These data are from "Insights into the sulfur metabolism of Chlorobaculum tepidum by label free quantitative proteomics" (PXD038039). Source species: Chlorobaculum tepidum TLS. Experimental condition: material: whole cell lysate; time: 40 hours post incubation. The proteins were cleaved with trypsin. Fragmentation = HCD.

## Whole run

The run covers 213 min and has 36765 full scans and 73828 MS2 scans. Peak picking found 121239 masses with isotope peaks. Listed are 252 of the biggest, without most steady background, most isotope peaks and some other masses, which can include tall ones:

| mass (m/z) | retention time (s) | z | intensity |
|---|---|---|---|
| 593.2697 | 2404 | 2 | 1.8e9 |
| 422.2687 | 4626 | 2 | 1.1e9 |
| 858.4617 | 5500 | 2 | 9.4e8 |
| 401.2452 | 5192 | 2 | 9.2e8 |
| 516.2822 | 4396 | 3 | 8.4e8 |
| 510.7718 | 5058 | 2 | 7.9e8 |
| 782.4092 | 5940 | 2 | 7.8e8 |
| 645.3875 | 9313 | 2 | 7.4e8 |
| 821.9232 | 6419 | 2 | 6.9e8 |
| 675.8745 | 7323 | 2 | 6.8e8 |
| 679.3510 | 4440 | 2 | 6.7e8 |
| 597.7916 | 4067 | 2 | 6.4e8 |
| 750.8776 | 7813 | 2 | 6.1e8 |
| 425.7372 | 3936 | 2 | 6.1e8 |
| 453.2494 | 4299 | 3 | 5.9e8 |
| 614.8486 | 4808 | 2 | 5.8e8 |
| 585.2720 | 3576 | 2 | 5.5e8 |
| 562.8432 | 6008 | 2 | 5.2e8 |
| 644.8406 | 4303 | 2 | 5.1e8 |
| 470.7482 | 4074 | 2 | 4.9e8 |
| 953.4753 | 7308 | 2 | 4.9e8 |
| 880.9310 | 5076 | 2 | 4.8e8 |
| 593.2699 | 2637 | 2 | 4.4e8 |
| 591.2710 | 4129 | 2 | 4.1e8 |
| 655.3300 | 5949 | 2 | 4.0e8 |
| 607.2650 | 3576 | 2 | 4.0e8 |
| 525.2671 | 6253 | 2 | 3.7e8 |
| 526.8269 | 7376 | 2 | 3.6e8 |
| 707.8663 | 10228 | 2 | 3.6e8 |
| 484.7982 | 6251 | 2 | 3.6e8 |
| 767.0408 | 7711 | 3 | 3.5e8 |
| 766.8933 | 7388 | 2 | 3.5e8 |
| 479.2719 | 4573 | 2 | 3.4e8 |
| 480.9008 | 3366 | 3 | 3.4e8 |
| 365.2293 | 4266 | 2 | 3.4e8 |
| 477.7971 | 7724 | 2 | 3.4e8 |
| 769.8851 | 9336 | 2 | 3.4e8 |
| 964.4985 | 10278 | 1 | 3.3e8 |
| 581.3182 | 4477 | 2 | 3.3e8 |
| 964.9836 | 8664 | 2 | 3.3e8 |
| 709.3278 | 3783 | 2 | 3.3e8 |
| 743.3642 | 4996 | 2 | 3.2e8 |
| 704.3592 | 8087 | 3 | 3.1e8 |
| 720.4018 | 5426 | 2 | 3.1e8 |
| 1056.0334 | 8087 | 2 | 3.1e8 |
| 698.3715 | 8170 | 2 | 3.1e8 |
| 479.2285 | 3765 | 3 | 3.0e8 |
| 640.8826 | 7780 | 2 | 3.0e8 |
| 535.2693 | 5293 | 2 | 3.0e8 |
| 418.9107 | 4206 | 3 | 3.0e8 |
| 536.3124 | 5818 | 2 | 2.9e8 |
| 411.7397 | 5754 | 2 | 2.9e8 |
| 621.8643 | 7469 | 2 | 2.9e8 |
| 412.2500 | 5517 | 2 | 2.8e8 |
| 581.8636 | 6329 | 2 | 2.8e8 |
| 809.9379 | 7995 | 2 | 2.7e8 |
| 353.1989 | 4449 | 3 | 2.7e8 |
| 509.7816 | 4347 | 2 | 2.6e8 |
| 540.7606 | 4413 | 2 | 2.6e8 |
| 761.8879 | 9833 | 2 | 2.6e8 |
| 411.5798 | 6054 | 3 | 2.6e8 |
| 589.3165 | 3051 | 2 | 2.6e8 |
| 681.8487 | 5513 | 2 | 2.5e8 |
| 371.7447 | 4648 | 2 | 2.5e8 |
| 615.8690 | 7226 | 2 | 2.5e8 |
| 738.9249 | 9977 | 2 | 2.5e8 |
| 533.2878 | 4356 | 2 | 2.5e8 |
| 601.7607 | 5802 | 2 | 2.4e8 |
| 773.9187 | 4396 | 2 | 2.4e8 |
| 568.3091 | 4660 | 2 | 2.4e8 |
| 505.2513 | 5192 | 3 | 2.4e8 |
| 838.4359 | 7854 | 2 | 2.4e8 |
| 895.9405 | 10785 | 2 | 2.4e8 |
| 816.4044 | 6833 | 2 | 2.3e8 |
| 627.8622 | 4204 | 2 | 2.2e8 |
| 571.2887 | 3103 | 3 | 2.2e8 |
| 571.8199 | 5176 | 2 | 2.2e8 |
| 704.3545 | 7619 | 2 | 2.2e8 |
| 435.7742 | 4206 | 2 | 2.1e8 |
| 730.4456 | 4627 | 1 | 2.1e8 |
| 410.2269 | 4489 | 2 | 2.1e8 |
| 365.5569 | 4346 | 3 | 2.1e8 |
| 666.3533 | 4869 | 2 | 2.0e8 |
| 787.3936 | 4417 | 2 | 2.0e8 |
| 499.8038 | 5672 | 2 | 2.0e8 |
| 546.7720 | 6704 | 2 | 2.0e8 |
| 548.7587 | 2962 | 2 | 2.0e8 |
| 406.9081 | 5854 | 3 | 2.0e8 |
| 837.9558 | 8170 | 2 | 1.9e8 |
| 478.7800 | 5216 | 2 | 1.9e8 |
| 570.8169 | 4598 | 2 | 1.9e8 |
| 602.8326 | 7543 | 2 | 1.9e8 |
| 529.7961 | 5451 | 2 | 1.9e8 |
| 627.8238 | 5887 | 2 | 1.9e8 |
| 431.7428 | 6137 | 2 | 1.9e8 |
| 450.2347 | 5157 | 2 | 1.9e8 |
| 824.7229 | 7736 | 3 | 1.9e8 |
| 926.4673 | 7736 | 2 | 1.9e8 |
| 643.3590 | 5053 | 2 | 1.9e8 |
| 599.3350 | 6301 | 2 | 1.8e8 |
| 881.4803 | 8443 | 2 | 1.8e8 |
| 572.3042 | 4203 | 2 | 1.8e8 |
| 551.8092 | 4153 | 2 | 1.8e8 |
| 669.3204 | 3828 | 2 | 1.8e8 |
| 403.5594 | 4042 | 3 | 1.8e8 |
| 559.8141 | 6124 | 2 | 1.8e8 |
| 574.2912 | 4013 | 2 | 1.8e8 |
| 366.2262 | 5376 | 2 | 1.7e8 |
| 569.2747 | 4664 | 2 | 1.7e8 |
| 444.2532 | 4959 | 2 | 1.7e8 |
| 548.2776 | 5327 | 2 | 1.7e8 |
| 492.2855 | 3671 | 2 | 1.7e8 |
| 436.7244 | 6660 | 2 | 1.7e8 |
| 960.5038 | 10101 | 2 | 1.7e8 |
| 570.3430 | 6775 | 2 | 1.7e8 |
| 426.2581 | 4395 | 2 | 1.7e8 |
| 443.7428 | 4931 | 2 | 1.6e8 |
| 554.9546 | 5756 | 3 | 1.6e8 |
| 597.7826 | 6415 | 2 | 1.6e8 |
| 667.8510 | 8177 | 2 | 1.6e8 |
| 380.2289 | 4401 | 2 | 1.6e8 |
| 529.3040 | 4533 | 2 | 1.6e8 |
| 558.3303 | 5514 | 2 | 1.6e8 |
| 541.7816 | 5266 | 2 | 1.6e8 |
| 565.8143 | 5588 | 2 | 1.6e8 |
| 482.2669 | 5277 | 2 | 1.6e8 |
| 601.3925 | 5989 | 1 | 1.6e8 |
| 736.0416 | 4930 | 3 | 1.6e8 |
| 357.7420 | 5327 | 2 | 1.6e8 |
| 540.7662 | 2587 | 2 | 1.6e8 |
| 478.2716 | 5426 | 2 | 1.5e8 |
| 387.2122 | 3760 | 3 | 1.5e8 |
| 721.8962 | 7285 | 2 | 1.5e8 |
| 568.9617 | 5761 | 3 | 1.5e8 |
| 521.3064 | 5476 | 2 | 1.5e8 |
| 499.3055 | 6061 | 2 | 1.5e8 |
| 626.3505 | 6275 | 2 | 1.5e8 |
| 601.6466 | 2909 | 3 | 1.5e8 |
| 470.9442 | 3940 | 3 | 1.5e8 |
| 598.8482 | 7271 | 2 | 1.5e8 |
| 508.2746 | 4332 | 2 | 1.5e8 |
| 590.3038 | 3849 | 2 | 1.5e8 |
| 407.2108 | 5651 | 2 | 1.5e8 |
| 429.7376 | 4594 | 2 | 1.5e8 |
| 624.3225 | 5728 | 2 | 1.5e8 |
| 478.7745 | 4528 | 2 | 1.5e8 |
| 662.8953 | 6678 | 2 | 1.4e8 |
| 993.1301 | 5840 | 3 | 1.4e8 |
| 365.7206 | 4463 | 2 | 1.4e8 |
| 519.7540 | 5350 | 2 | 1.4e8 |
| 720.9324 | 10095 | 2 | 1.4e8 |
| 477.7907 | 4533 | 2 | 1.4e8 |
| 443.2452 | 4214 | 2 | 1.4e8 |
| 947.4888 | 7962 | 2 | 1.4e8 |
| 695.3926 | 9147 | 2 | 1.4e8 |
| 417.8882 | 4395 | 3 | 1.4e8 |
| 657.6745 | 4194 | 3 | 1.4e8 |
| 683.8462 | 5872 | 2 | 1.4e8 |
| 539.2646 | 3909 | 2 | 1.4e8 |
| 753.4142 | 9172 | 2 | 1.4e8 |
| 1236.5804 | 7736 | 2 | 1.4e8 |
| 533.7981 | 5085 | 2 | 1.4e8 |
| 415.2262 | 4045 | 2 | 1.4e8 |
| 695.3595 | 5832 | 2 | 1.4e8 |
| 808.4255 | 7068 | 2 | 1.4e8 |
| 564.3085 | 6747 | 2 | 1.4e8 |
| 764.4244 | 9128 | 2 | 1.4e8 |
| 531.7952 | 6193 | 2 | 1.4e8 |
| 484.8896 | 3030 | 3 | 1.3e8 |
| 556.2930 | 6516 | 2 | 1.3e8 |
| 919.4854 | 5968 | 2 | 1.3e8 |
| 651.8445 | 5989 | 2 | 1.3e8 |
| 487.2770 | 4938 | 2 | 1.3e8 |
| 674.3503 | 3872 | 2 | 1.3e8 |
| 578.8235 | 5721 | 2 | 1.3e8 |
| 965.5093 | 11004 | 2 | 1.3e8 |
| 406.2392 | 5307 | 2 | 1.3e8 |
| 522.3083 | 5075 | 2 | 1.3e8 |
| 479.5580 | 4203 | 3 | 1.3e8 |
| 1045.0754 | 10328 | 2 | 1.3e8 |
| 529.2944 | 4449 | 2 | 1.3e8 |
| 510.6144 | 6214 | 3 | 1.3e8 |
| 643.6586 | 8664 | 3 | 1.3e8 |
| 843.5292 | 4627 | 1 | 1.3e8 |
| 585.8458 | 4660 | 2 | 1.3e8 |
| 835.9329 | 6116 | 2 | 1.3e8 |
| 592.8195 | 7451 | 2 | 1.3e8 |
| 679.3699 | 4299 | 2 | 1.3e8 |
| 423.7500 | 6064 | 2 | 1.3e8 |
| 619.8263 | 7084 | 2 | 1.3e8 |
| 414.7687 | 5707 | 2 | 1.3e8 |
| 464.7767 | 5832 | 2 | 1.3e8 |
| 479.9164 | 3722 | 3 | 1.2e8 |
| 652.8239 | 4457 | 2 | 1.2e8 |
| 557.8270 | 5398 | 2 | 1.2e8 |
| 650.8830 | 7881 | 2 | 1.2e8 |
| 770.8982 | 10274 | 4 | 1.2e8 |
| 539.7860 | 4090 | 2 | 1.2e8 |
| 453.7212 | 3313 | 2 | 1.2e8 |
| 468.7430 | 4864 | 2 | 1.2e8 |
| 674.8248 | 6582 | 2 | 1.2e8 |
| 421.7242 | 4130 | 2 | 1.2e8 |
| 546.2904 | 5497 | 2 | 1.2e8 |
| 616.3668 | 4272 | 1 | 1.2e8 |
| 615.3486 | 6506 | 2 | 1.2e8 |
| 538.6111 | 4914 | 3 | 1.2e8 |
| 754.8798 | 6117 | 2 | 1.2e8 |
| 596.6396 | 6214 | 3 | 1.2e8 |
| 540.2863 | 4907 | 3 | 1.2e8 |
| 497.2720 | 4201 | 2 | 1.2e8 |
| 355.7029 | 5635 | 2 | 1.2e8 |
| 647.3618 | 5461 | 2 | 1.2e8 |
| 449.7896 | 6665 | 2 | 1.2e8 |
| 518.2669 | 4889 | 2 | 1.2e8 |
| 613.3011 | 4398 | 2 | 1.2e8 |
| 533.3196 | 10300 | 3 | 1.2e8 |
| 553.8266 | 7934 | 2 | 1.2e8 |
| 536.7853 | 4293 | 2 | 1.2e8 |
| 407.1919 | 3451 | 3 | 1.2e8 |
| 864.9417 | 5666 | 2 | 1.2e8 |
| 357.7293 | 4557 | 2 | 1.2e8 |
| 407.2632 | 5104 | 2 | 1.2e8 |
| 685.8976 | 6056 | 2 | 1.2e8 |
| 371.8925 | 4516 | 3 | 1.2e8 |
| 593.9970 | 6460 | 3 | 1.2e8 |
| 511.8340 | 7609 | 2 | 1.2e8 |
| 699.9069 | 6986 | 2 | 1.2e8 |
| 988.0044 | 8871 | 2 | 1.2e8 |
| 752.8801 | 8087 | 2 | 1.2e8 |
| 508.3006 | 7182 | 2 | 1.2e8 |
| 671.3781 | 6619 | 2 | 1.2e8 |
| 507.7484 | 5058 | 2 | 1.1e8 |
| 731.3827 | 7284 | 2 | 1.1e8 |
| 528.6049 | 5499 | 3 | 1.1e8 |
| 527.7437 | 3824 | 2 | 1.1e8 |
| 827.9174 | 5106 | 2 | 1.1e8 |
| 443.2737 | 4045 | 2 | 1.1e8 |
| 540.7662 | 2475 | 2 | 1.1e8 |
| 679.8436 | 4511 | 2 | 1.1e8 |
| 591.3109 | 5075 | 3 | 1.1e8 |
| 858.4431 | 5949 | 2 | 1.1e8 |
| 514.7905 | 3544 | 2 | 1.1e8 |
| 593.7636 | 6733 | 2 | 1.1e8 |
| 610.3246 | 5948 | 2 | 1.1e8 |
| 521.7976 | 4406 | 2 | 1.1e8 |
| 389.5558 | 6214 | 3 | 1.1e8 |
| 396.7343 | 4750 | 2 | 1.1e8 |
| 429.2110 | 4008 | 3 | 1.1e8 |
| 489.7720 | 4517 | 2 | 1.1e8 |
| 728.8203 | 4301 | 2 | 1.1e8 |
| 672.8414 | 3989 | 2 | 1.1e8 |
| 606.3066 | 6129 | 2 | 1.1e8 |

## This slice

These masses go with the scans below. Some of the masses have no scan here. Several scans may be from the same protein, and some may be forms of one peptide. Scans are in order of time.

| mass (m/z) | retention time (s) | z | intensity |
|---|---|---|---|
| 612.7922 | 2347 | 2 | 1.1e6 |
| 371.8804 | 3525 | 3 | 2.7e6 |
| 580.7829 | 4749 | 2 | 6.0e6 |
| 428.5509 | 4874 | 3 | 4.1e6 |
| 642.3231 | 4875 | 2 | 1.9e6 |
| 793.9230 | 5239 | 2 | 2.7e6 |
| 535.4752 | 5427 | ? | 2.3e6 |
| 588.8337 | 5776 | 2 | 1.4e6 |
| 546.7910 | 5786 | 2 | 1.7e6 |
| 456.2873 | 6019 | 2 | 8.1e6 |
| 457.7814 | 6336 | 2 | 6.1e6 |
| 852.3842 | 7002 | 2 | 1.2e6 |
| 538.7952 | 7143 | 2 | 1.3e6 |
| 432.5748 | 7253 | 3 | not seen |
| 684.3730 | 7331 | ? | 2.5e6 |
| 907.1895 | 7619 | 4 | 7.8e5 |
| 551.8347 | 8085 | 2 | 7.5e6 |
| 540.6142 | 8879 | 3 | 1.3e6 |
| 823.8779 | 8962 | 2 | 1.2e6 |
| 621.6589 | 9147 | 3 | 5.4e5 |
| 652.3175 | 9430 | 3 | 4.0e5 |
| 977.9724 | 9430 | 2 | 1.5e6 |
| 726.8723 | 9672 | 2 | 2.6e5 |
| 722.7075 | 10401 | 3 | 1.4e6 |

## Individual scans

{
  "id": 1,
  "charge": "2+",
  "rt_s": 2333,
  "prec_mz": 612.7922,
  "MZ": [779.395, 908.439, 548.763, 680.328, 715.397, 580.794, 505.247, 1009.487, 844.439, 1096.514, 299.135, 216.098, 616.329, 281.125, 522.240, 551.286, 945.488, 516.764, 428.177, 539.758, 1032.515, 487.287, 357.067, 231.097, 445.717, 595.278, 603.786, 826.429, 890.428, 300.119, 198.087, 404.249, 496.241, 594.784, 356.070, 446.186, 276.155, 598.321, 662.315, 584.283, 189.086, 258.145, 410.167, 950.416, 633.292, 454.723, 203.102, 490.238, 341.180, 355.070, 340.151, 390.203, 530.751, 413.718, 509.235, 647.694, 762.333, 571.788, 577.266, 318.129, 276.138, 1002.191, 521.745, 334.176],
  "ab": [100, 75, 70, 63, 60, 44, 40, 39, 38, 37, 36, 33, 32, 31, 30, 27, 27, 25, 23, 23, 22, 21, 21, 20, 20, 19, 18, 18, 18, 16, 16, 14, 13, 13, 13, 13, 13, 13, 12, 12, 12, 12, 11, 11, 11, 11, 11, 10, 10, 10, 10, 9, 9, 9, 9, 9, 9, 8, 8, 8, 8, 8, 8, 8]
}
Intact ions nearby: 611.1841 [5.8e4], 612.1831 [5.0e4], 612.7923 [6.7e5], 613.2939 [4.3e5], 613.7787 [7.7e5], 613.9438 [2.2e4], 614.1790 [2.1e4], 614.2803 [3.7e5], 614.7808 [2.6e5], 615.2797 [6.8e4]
Likeliest peptide: no confident match

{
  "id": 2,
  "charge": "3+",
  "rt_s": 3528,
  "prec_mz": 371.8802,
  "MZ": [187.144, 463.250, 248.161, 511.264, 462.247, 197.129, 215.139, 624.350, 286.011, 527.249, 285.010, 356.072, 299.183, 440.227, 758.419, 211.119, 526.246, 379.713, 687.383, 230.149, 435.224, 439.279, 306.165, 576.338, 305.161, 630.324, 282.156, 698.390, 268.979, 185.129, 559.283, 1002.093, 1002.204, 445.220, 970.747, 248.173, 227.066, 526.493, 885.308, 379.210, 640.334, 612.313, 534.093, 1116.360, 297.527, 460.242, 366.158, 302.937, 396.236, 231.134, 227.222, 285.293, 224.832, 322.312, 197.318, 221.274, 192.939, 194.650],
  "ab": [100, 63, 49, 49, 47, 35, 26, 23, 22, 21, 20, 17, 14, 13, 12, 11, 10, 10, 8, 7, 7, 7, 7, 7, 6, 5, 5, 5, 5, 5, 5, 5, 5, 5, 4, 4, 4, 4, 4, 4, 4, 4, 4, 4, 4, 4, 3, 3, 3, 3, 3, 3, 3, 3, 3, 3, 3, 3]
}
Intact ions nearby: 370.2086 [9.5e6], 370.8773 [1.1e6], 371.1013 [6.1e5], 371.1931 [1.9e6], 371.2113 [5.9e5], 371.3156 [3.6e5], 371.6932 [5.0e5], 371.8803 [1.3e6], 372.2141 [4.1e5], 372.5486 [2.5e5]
Likeliest peptide: ELLAARPDTK (fairly high, 90%)
Fragment ions: 215.14 = a2; 230.15 = y2-H2O; 231.13 = y2-NH3; 248.16 = y2; 379.71 = y7^2; 460.24 = y4; 687.38 = y6; 758.42 = y7

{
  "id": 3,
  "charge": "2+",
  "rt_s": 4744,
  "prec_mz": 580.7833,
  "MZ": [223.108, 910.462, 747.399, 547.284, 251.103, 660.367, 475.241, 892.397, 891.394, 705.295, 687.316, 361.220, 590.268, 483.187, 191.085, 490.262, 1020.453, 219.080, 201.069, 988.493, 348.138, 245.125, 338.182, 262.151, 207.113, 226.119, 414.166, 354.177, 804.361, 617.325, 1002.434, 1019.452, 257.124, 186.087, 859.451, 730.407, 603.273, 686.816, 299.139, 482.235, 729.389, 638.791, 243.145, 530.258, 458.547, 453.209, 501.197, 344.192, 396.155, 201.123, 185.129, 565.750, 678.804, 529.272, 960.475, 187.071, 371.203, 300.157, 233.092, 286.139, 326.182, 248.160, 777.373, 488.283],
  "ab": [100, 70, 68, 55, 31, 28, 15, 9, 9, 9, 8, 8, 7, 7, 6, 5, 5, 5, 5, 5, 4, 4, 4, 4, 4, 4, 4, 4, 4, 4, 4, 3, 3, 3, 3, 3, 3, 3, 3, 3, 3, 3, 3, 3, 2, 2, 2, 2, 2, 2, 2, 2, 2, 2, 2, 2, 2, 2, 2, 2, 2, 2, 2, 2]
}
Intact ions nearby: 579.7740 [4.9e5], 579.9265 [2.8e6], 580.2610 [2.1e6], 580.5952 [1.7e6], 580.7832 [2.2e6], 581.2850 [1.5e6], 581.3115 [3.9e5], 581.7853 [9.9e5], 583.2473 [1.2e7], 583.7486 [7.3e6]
Likeliest peptide: SYYSIGEVSR (high, 99%)
Fragment ions: 187.07 = GE internal; 201.12 = SI internal; 223.11 = a2; 233.09 = b2-H2O; 245.13 = y2-NH3; 251.10 = b2; 262.15 = y2; 286.14 = GEV internal; 300.16 = IGE internal; 344.19 = y3-NH3; 361.22 = y3; 396.16 = b3-H2O; 414.17 = b3; 483.19 = b4-H2O; 490.26 = y4; 501.20 = b4; 529.27 = y5-H2O; 530.26 = y5-NH3; 547.28 = y5; 660.37 = y6; 729.39 = y7-H2O; 747.40 = y7; 910.46 = y8

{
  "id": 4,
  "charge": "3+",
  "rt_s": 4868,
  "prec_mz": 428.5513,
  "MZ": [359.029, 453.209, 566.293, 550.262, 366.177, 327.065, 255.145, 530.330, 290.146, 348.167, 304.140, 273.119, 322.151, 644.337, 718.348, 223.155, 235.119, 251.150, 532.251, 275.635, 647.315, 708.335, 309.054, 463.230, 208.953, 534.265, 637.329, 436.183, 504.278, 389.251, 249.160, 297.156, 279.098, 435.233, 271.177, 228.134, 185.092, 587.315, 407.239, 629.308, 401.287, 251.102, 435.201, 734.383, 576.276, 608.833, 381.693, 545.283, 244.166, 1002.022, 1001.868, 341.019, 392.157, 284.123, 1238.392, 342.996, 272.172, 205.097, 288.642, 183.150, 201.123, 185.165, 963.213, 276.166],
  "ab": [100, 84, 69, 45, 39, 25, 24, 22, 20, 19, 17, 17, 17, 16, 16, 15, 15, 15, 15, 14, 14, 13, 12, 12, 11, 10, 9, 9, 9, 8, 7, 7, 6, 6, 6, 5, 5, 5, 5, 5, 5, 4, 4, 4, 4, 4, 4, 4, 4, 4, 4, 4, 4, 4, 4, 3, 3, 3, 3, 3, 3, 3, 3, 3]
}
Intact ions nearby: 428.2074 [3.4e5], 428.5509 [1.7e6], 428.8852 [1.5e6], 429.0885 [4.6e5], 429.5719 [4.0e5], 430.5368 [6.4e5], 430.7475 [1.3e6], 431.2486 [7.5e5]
Likeliest peptide: SPHIDPALYDR (high, 99%)
Fragment ions: 185.09 = b2; 223.16 = HI-CO internal; 235.12 = PH internal; 251.10 = YD-CO internal; 251.15 = HI internal; 273.12 = y2-NH3; 275.64 = b5^2; 279.10 = YD internal; 284.12 = DPA internal; 290.15 = y2; 304.14 = b3-H2O; 322.15 = b3; 366.18 = HID internal; 407.24 = a4; 435.20 = y3-H2O; 435.23 = b4; 436.18 = y3-NH3; 453.21 = y3; 463.23 = PHID internal; 532.25 = b5-H2O; 550.26 = b5; 566.29 = y4; 629.31 = b6-H2O; 637.33 = y5; 647.32 = b6; 718.35 = b7; 734.38 = y6

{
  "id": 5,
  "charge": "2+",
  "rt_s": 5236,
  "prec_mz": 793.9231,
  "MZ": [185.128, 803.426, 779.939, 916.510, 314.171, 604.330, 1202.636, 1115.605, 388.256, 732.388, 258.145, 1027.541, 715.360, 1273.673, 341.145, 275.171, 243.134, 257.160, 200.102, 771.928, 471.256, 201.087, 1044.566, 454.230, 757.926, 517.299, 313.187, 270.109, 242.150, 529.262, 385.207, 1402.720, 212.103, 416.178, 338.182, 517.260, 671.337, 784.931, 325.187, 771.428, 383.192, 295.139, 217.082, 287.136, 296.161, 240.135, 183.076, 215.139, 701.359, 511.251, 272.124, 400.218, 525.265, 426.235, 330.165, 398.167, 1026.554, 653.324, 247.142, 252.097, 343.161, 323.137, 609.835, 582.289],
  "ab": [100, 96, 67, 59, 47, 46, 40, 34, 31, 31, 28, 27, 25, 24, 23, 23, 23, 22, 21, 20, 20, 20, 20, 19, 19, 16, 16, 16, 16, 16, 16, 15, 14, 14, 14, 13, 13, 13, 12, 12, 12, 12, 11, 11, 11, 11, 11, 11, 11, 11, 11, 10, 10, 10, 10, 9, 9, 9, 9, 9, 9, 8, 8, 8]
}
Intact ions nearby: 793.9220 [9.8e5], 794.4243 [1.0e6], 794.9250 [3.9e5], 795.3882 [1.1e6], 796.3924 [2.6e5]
Likeliest peptide: ALEASAQLAQSEIQK (high, 99%)
Fragment ions: 183.08 = EA-H2O internal; 185.13 = b2; 200.10 = AQ internal; 201.09 = EA internal; 215.14 = LE-CO internal; 217.08 = SE internal; 242.15 = QL internal; 243.13 = LE internal; 257.16 = y2-H2O; 258.15 = y2-NH3; 275.17 = y2; 287.14 = SAQ internal; 296.16 = b3-H2O; 313.19 = AQL internal; 314.17 = b3; 330.17 = SEI internal; 385.21 = b4; 388.26 = y3; 400.22 = SAQL internal; 416.18 = AQSE internal; 454.23 = b5-H2O; 517.30 = y4; 525.27 = b6-H2O; 604.33 = y5; 653.32 = b7-H2O; 671.34 = b7; 715.36 = y6-NH3; 732.39 = y6; 803.43 = y7; 916.51 = y8; 1026.55 = y9-H2O; 1027.54 = y9-NH3; 1044.57 = y9; 1115.61 = y10; 1202.64 = y11; 1273.67 = y12; 1402.72 = y13

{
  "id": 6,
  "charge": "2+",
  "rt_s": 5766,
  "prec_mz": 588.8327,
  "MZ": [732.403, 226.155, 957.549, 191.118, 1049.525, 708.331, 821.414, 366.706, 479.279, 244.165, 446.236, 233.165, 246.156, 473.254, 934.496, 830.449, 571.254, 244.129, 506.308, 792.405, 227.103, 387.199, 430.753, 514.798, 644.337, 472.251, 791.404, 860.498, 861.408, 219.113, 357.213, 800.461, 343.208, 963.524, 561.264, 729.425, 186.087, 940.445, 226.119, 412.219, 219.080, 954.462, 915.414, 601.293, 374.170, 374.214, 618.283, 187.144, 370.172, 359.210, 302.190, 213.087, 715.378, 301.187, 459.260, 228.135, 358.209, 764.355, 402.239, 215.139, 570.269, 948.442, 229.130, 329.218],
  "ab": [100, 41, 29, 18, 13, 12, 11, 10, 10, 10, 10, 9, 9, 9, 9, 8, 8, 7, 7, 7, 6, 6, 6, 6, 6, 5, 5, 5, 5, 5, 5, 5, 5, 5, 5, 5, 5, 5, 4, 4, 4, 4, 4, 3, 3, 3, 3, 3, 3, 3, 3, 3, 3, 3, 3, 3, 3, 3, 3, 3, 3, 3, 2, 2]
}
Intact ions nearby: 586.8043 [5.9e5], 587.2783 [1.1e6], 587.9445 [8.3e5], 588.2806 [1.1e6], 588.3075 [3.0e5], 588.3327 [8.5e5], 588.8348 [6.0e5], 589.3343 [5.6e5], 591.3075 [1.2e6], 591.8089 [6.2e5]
Likeliest peptide: FAPKPEFLAR at M+1 (high, 99%)
Fragment ions: 191.12 = a2; 219.11 = b2; 226.16 = PK internal; 227.10 = PE internal; 229.13 = y2-NH3; 246.16 = y2; 366.71 = y6^2; 374.17 = PEF internal; 430.75 = y7^2; 479.28 = y8^2; 506.31 = y4; 514.80 = y9^2; 715.38 = y6-NH3; 732.40 = y6; 860.50 = y7; 957.55 = y8

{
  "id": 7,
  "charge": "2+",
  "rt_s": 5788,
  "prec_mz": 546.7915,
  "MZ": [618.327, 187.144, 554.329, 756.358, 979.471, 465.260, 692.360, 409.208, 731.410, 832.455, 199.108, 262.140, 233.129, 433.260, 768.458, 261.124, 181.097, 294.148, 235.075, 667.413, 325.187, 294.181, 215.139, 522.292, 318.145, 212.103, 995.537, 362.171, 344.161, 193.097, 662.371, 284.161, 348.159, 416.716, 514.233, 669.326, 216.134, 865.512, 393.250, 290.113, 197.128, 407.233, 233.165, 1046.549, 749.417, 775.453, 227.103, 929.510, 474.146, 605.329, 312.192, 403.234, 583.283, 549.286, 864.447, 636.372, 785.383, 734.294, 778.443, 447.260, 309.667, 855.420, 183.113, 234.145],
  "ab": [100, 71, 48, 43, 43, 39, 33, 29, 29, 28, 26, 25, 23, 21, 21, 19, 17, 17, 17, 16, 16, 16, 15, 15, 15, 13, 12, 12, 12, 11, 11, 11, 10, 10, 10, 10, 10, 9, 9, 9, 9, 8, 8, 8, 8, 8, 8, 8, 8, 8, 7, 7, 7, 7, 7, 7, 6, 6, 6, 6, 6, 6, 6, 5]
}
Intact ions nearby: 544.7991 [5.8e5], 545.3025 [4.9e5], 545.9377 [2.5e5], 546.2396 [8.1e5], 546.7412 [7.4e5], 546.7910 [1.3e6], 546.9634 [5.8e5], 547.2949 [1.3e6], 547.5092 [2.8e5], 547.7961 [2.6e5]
Likeliest peptide: YPTLPNIM(+15.99)K (high, 99%)
Fragment ions: 233.13 = a2; 261.12 = b2; 294.15 = y2; 294.18 = PTL-H2O internal; 309.67 = y5^2; 312.19 = PTL internal; 325.19 = LPN internal; 344.16 = b3-H2O; 362.17 = b3; 407.23 = y3; 433.26 = y8-CH4SO^2; 465.26 = y8^2; 554.33 = y5-CH4SO; 618.33 = y5; 636.37 = PTLPNI internal; 667.41 = y6-CH4SO; 669.33 = b6-NH3; 731.41 = y6; 768.46 = y7-CH4SO; 832.46 = y7; 865.51 = y8-CH4SO; 929.51 = y8

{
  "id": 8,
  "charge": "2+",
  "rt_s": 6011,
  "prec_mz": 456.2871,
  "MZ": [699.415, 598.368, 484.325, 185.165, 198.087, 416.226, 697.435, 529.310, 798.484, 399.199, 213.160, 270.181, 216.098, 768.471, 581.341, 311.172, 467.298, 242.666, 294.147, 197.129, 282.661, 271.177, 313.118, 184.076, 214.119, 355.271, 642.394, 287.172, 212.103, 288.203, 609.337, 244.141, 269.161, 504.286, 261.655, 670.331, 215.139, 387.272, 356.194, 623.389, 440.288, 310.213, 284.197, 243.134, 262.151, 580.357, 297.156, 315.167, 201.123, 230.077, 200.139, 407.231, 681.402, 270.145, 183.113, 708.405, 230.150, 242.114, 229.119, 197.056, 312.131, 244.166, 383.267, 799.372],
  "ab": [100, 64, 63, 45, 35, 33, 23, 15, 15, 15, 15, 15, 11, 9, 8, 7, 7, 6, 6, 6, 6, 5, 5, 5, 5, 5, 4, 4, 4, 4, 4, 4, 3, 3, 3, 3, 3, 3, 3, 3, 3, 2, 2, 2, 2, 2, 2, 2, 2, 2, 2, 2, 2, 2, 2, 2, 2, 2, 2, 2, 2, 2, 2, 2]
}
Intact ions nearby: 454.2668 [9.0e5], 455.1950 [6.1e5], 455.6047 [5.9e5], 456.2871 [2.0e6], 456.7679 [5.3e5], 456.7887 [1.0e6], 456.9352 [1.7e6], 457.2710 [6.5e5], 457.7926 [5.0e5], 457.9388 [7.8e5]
Likeliest peptide: IVGLLPGSR (high, 99%)
Fragment ions: 185.17 = a2; 213.16 = b2; 242.11 = PGS internal; 244.14 = y2-H2O; 262.15 = y2; 270.18 = b3; 284.20 = GLL internal; 355.27 = a4; 383.27 = b4; 399.20 = y4-NH3; 416.23 = y4; 529.31 = y5; 642.39 = y6; 681.40 = y7-H2O; 699.42 = y7; 798.48 = y8

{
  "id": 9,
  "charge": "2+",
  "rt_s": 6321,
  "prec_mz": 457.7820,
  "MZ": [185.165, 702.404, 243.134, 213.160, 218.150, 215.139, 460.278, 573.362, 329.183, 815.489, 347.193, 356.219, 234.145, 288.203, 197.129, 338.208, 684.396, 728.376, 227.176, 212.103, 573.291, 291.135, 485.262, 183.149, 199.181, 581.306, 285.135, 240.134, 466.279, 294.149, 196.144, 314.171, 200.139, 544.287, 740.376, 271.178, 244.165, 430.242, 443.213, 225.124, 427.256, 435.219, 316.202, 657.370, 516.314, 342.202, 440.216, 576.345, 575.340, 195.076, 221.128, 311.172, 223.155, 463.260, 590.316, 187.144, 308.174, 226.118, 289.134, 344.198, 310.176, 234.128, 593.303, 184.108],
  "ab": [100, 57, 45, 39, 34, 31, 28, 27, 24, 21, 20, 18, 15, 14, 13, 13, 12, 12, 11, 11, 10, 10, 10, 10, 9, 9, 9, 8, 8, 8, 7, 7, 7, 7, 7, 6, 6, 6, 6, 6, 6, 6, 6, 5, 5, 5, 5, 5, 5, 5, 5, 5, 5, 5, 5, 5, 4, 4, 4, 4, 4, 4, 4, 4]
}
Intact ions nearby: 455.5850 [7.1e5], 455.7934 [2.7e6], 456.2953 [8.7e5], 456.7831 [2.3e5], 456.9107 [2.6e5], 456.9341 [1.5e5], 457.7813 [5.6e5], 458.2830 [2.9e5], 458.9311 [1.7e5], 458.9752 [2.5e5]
Likeliest peptide: VLEILEAK (high, 99%)
Fragment ions: 185.17 = a2; 199.18 = IL-CO internal; 200.14 = y2-H2O; 213.16 = b2; 215.14 = LE-CO internal; 218.15 = y2; 225.12 = LE-H2O internal; 227.18 = IL internal; 243.13 = LE internal; 314.17 = LEA internal; 329.18 = y3-H2O; 338.21 = LEI-H2O internal; 342.20 = b3; 347.19 = y3; 356.22 = LEI internal; 427.26 = ILEA internal; 460.28 = y4; 485.26 = EILE internal; 573.36 = y5; 684.40 = y6-H2O; 702.40 = y6; 815.49 = y7

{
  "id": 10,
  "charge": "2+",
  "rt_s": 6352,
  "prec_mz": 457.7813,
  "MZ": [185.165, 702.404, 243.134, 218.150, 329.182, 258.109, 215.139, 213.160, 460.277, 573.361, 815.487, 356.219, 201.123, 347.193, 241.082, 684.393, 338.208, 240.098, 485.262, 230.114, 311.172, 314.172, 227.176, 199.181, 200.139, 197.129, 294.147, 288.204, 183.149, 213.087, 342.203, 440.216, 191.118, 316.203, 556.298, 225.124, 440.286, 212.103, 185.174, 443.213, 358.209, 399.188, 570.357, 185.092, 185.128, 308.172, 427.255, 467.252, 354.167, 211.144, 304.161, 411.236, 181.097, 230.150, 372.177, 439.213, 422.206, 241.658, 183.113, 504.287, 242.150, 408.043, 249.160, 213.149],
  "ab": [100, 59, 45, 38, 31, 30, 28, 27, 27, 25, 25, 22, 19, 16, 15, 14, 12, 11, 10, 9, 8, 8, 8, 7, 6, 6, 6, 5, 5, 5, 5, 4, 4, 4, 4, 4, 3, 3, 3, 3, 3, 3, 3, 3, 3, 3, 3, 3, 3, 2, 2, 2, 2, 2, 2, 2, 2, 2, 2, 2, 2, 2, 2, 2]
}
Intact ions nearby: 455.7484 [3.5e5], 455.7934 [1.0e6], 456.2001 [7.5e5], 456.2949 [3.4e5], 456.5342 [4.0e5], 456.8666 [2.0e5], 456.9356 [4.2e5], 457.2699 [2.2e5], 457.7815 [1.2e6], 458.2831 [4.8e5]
The same precursor as scan 9. The peaks in common include scan 9's b2, b3, y2, y3, y4, y5, y6 and y7.
Likeliest peptide: VLEILEAK (high, 99%)
Fragment ions: 185.17 = a2; 199.18 = IL-CO internal; 200.14 = y2-H2O; 201.12 = y2-NH3; 213.16 = b2; 215.14 = LE-CO internal; 218.15 = y2; 225.12 = LE-H2O internal; 227.18 = IL internal; 243.13 = LE internal; 314.17 = LEA internal; 329.18 = y3-H2O; 338.21 = LEI-H2O internal; 342.20 = b3; 347.19 = y3; 356.22 = LEI internal; 427.26 = ILEA internal; 460.28 = y4; 485.26 = EILE internal; 573.36 = y5; 684.39 = y6-H2O; 702.40 = y6; 815.49 = y7

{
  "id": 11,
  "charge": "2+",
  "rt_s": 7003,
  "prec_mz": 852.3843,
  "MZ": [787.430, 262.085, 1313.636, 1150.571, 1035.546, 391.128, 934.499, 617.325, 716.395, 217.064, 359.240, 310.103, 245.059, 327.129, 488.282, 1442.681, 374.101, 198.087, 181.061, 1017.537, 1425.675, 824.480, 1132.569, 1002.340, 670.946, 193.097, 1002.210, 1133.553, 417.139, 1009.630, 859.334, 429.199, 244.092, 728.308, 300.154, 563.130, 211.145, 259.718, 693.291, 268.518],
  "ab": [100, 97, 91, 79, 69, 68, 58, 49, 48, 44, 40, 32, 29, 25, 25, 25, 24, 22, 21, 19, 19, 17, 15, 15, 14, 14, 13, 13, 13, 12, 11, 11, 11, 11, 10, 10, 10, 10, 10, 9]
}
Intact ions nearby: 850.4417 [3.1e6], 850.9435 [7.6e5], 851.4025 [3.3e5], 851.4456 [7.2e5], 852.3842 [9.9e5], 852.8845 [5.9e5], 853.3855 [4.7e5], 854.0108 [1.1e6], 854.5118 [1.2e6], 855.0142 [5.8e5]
Likeliest peptide: M(+15.99)NEYDTFAVEEAIR (high, 99%)
Fragment ions: 198.09 = b2-CH4SO; 244.09 = NE internal; 245.06 = b2-NH3; 262.09 = b2; 300.15 = AVE internal; 327.13 = b3-CH4SO; 359.24 = y3; 374.10 = b3-NH3; 391.13 = b3; 429.20 = AVEE internal; 488.28 = y4; 617.33 = y5; 716.40 = y6; 787.43 = y7; 934.50 = y8; 1017.54 = y9-H2O; 1035.55 = y9; 1132.57 = y10-H2O; 1133.55 = y10-NH3; 1150.57 = y10; 1313.64 = y11; 1442.68 = y12

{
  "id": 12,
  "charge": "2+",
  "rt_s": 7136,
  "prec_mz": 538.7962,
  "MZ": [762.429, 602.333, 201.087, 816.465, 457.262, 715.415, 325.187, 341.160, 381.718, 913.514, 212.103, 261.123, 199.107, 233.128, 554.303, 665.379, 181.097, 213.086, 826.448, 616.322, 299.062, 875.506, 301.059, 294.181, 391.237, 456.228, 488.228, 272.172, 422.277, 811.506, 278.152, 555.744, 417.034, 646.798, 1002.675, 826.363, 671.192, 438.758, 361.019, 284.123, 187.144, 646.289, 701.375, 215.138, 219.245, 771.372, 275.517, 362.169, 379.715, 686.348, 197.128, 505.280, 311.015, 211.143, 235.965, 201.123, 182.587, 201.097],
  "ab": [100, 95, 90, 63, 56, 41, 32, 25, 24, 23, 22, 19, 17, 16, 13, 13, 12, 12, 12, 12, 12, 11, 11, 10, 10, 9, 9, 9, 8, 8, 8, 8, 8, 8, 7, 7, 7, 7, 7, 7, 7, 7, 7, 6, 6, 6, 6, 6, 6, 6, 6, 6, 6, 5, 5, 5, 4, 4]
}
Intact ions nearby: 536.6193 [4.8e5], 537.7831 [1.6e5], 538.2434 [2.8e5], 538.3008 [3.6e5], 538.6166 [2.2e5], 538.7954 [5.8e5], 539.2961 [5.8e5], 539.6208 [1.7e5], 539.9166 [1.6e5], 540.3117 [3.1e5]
Compared with scan 7, the neutral mass is about 15.99 Da lighter. Recurring here: that scan's b2 and b3. Moved by the same mass: scan 7's y2 to 278.15, y3 to 391.24, y5 to 602.33, y6 to 715.42, y7 to 816.47.
Likeliest peptide: YPTLPNIMK (high, 99%)
Fragment ions: 233.13 = a2; 261.12 = b2; 278.15 = y2; 325.19 = LPN internal; 362.17 = b3; 391.24 = y3; 456.23 = PNIM internal; 457.26 = y8^2; 505.28 = y4; 602.33 = y5; 686.35 = b6; 715.42 = y6; 816.47 = y7; 913.51 = y8

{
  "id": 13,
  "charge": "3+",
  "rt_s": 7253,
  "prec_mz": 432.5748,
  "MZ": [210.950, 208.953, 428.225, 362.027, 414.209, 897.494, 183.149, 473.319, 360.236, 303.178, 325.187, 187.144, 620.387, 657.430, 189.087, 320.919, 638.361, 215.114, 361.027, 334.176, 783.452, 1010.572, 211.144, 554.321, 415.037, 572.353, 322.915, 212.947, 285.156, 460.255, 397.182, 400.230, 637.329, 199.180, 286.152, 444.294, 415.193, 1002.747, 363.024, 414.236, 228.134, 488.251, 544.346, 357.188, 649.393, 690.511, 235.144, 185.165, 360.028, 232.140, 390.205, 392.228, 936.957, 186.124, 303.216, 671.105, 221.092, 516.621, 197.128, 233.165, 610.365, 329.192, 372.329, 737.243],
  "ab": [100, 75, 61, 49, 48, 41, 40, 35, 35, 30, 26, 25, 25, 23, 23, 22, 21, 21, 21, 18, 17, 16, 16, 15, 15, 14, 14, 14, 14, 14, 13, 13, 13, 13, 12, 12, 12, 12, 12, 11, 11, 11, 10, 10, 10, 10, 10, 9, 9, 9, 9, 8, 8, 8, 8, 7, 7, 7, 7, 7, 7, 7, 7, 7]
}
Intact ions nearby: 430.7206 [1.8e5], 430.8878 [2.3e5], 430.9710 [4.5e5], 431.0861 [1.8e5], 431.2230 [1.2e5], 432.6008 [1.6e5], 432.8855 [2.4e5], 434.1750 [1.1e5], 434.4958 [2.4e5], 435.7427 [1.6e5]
Likeliest peptide: TSPLNYFIGKR (high, 99%)
Fragment ions: 189.09 = b2; 303.22 = y2; 360.24 = y3; 392.23 = y6^2; 473.32 = y4; 554.32 = y9^2; 620.39 = y5; 783.45 = y6; 897.49 = y7; 1010.57 = y8

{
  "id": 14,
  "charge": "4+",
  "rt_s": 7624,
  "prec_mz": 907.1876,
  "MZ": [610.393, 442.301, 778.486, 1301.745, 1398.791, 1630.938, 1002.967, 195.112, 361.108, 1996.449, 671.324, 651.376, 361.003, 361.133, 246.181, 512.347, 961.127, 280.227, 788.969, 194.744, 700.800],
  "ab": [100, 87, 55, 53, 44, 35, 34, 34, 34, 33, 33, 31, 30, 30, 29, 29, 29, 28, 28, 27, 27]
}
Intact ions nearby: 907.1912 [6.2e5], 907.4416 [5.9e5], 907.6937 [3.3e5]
Likeliest peptide: unidentified

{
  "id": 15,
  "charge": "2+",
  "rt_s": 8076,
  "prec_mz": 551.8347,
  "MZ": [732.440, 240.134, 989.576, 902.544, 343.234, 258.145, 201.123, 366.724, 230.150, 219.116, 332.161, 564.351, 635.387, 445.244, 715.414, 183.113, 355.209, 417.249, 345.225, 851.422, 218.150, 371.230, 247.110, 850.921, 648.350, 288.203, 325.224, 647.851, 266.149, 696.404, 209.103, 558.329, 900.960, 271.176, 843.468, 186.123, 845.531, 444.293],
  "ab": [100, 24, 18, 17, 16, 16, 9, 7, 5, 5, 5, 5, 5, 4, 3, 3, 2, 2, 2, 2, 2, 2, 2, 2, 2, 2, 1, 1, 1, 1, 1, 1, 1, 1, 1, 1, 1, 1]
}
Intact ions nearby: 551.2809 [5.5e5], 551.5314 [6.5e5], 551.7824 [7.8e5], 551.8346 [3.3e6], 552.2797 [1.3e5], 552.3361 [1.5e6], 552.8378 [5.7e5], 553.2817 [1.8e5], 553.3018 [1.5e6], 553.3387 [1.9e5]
Likeliest peptide: ISGIPAYLLR (high, 99%)
Fragment ions: 183.11 = b2-H2O; 201.12 = b2; 230.15 = a3; 240.13 = b3-H2O; 258.15 = b3; 271.18 = y2-NH3; 288.20 = y2; 332.16 = PAY internal; 343.23 = a4; 366.72 = y6^2; 371.23 = b4; 445.24 = IPAY internal; 558.33 = PAYLL internal; 564.35 = y4; 635.39 = y5; 715.41 = y6-NH3; 732.44 = y6; 845.53 = y7; 902.54 = y8; 989.58 = y9

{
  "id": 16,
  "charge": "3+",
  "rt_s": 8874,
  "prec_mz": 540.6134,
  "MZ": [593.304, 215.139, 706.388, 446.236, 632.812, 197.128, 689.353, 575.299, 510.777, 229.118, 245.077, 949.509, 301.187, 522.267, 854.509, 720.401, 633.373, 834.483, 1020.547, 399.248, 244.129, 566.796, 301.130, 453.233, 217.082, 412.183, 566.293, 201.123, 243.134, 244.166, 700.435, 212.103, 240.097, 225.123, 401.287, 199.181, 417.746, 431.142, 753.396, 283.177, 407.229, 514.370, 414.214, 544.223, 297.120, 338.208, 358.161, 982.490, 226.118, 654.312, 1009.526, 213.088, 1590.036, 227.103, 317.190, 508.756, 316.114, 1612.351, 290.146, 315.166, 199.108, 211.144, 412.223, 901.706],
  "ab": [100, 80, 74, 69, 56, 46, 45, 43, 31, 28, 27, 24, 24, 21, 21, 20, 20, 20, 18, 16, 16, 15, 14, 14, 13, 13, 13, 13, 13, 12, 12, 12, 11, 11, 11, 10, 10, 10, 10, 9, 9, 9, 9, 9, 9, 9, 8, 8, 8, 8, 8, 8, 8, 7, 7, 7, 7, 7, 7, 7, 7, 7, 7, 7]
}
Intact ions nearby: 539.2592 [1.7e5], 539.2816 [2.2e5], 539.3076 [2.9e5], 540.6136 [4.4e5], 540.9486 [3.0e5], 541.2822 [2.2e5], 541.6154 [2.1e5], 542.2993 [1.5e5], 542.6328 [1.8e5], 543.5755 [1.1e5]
Likeliest peptide: ELLDEADKLFGVDR (high, 99%)
Fragment ions: 201.12 = LD-CO internal; 215.14 = a2; 217.08 = DE-CO internal; 225.12 = b2-H2O; 229.12 = LD internal; 243.13 = b2; 244.13 = DK internal; 245.08 = DE internal; 290.15 = y2; 315.17 = ADK internal; 316.11 = DEA internal; 338.21 = b3-H2O; 358.16 = LDE internal; 417.75 = y7^2; 431.14 = DEAD internal; 446.24 = y4; 453.23 = b4-H2O; 510.78 = y9^2; 566.29 = y10-H2O^2; 566.80 = y10-H2O^2 13C; 575.30 = y10^2; 593.30 = y5; 632.81 = y11^2; 689.35 = y12^2; 706.39 = y6; 834.48 = y7; 949.51 = y8; 1009.53 = b9-H2O; 1020.55 = y9
Likely interfering peptide: YHLPELM(+15.99)SPLTFR (3+), giving 301.13 = b2; 414.21 = b3; 633.37 = y5; 720.40 = y6; 753.40 = b6

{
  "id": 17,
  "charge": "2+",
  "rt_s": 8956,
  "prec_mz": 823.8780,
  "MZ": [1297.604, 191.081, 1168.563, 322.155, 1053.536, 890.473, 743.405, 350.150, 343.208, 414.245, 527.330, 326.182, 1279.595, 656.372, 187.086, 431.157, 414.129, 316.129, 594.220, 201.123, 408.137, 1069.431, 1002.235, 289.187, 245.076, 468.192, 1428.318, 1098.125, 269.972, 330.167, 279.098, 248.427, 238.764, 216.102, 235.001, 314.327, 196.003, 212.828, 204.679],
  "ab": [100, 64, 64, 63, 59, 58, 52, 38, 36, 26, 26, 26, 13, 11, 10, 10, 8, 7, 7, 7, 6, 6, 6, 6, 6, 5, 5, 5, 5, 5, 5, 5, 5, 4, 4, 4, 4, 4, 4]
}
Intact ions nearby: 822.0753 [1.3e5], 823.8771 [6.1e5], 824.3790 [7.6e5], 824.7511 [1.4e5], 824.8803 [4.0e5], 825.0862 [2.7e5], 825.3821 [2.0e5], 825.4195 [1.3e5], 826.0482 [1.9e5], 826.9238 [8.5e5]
Likeliest peptide: YWEDYFSELAPAR (high, 99%)
Fragment ions: 245.08 = ED internal; 279.10 = DY internal; 316.13 = WE internal; 322.16 = a2; 326.18 = y3-NH3; 330.17 = SEL internal; 343.21 = y3; 350.15 = b2; 408.14 = EDY internal; 414.25 = y4; 431.16 = WED internal; 527.33 = y5; 594.22 = b4; 656.37 = y6; 743.41 = y7; 890.47 = y8; 1053.54 = y9; 1168.56 = y10; 1279.60 = y11-H2O; 1297.60 = y11

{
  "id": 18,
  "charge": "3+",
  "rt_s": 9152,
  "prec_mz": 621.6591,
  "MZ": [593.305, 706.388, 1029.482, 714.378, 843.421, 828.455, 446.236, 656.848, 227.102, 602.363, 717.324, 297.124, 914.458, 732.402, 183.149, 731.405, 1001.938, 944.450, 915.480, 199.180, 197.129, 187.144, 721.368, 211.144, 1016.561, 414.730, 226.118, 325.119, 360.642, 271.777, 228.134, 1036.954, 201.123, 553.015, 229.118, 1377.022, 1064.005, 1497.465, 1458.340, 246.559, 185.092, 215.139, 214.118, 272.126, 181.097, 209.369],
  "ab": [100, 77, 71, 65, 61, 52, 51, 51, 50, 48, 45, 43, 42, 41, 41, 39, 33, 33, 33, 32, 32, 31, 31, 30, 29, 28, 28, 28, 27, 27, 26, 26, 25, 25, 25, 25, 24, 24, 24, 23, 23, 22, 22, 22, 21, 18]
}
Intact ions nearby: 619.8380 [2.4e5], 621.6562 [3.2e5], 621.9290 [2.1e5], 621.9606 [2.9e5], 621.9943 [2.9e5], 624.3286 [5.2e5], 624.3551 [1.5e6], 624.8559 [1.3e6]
Against scan 16, this peptide measures about 243.14 Da heavier. The peaks in common include scan 16's y4, y5 and y6.
Likeliest peptide: SRELLDEADKLFGVDR (fairly high, 90%)
Fragment ions: 272.13 = GVD internal; 446.24 = y4; 593.31 = y5; 706.39 = y6; 714.38 = b6; 843.42 = b7; 914.46 = b8; 1029.48 = b9

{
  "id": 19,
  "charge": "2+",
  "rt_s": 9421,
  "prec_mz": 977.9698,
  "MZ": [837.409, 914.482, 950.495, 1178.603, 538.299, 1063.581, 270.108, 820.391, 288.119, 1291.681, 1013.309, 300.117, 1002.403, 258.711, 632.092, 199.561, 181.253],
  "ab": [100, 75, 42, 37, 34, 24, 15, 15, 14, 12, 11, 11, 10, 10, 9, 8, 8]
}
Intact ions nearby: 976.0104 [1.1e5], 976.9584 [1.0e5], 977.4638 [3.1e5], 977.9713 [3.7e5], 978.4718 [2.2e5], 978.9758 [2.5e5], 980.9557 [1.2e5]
Likeliest peptide: ATDFDNLDLLPSDLSYR (fairly high, 90%)
Fragment ions: 270.11 = b3-H2O; 288.12 = b3; 300.12 = PSD internal; 538.30 = y4; 820.39 = y7-NH3; 837.41 = y7; 950.50 = y8; 1063.58 = y9; 1178.60 = y10; 1291.68 = y11

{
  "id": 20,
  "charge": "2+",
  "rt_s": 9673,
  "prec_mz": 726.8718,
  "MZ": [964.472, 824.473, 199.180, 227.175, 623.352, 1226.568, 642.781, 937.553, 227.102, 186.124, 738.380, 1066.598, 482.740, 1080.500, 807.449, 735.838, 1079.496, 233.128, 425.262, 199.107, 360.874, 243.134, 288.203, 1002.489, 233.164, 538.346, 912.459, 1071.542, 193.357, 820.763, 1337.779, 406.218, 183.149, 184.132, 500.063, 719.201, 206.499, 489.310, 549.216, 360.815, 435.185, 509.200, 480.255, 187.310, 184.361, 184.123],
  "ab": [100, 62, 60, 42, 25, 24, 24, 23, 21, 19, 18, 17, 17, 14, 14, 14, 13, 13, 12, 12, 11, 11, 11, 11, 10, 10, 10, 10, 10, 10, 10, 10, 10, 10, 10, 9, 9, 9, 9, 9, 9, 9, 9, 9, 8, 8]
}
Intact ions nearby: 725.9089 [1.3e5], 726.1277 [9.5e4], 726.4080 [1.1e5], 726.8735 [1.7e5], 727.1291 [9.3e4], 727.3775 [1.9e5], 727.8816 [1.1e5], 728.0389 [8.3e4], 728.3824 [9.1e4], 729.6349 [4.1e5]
Likeliest peptide: LLFDPEDITSFR (fairly high, 90%)
Fragment ions: 199.18 = a2; 227.18 = b2; 482.74 = y8^2; 623.35 = y5; 738.38 = y6; 964.47 = y8; 1079.50 = y9; 1080.50 = y9 13C; 1226.57 = y10
Likely interfering peptide: GKPEAM(+15.99)PEHFTIDVSALELGQTLHIR (4+), giving 186.12 = b2; 288.20 = y2; 425.26 = y3; 538.35 = y4; 824.47 = y7; 937.55 = y8; 1066.60 = y9

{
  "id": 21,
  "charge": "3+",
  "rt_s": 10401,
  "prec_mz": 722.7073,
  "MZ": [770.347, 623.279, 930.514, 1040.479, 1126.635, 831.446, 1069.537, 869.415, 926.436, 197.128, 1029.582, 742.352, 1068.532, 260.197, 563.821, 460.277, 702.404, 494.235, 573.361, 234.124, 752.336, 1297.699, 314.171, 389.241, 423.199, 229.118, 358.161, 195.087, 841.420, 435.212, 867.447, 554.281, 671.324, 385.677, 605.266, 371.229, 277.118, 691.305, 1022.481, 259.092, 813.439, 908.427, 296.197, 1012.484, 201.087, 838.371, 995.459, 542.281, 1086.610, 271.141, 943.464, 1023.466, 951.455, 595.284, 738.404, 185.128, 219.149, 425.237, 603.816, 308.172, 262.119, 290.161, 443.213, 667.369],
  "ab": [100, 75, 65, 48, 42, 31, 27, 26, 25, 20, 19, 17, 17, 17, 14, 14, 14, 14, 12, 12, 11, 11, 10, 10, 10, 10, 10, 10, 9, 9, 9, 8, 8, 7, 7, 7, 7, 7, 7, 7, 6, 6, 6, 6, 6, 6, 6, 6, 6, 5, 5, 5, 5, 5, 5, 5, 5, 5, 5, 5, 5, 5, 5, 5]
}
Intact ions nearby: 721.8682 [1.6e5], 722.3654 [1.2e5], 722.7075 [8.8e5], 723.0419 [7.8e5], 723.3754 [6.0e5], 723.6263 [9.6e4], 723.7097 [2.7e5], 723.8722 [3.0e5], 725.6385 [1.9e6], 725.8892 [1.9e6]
Likeliest peptide: HGIDAEFVGNPVVEELAELK (high, 99%)
Fragment ions: 185.13 = LA internal; 195.09 = b2; 197.13 = PV internal; 201.09 = AE internal; 229.12 = ID internal; 259.09 = EE internal; 260.20 = y2; 271.14 = VGN internal; 277.12 = EF internal; 290.16 = b3-H2O; 296.20 = PVV internal; 308.17 = b3; 314.17 = ELA internal; 358.16 = VEE internal; 371.23 = y3-H2O; 385.68 = b7^2; 389.24 = y3; 423.20 = b4; 425.24 = PVVE internal; 435.21 = b8^2; 443.21 = EELA internal; 460.28 = y4; 494.24 = b5; 554.28 = PVVEE internal; 563.82 = y10^2; 573.36 = y5; 595.28 = a6; 605.27 = b6-H2O; 623.28 = b6; 667.37 = PVVEEL internal; 702.40 = y6; 742.35 = a7; 752.34 = b7-H2O; 770.35 = b7; 813.44 = y7-H2O; 831.45 = y7; 841.42 = a8; 869.42 = b8; 908.43 = b9-H2O; 926.44 = b9; 930.51 = y8; 1012.48 = a10; 1029.58 = y9; 1040.48 = b10; 1126.64 = y10; 1297.70 = y12

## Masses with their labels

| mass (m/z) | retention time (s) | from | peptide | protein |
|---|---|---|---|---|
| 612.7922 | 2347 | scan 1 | unknown | - |
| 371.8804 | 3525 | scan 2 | ELLAARPDTK | lpxB |
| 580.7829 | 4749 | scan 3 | SYYSIGEVSR | Transcriptional regulator, MerR family (Q8KCC3) |
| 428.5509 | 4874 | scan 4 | SPHIDPALYDR | lpxB |
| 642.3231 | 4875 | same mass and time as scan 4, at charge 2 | SPHIDPALYDR | lpxB |
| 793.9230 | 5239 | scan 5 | ALEASAQLAQSEIQK | CT0805 |
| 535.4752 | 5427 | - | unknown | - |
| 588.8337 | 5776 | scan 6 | FAPKPEFLAR at M+1 | lpxB |
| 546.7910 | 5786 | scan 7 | YPTLPNIM(+15.99)K | etfB |
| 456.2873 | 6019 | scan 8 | IVGLLPGSR | lpxB |
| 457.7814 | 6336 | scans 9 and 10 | VLEILEAK | etfB |
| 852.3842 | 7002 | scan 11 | M(+15.99)NEYDTFAVEEAIR | etfB |
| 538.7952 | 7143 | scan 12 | YPTLPNIMK | etfB |
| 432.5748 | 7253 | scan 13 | TSPLNYFIGKR | lpxB |
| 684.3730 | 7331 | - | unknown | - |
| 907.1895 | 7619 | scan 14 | unknown | - |
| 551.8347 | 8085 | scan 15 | ISGIPAYLLR | Transcriptional regulator, MerR family (Q8KCC3) |
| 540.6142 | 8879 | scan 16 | ELLDEADKLFGVDR | DUF2721 domain-containing protein (Q8KET3) |
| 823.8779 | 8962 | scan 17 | YWEDYFSELAPAR | Transcriptional regulator, MerR family (Q8KCC3) |
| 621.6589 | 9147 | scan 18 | SRELLDEADKLFGVDR | DUF2721 domain-containing protein (Q8KET3) |
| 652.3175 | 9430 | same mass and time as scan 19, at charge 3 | ATDFDNLDLLPSDLSYR | ATPase, ParA family (Q8KE10) |
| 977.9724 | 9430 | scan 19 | ATDFDNLDLLPSDLSYR | ATPase, ParA family (Q8KE10) |
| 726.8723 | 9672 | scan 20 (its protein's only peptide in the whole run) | LLFDPEDITSFR | BchE/P-methylase family protein (Q8KG96) (rests on one peptide) |
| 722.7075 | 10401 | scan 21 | HGIDAEFVGNPVVEELAELK | lpxB |

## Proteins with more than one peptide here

- Scans 2, 4, 6, 8, 13 and 21: 6 peptides of Lipid-A-disaccharide synthase (lpxB, Q8KFP2). These scans cover residues 26-35, 155-184, 193-201, 232-242 and 290-300 of its 382 residues.
- Scans 3, 15 and 17: 3 peptides of Transcriptional regulator, MerR family (CT1500, Q8KCC3). These scans cover residues 8-40 of its 134 residues.
- Scans 7, 9, 10, 11 and 12: 3 peptides of Electron transfer flavoprotein subunit beta (etfB, Q8KAL4). These scans cover residues 35-48, 189-197 and 246-253 of its 263 residues.
- Scans 16 and 18: 2 peptides of DUF2721 domain-containing protein (CT0599, Q8KET3). These scans cover residues 49-64 of its 156 residues.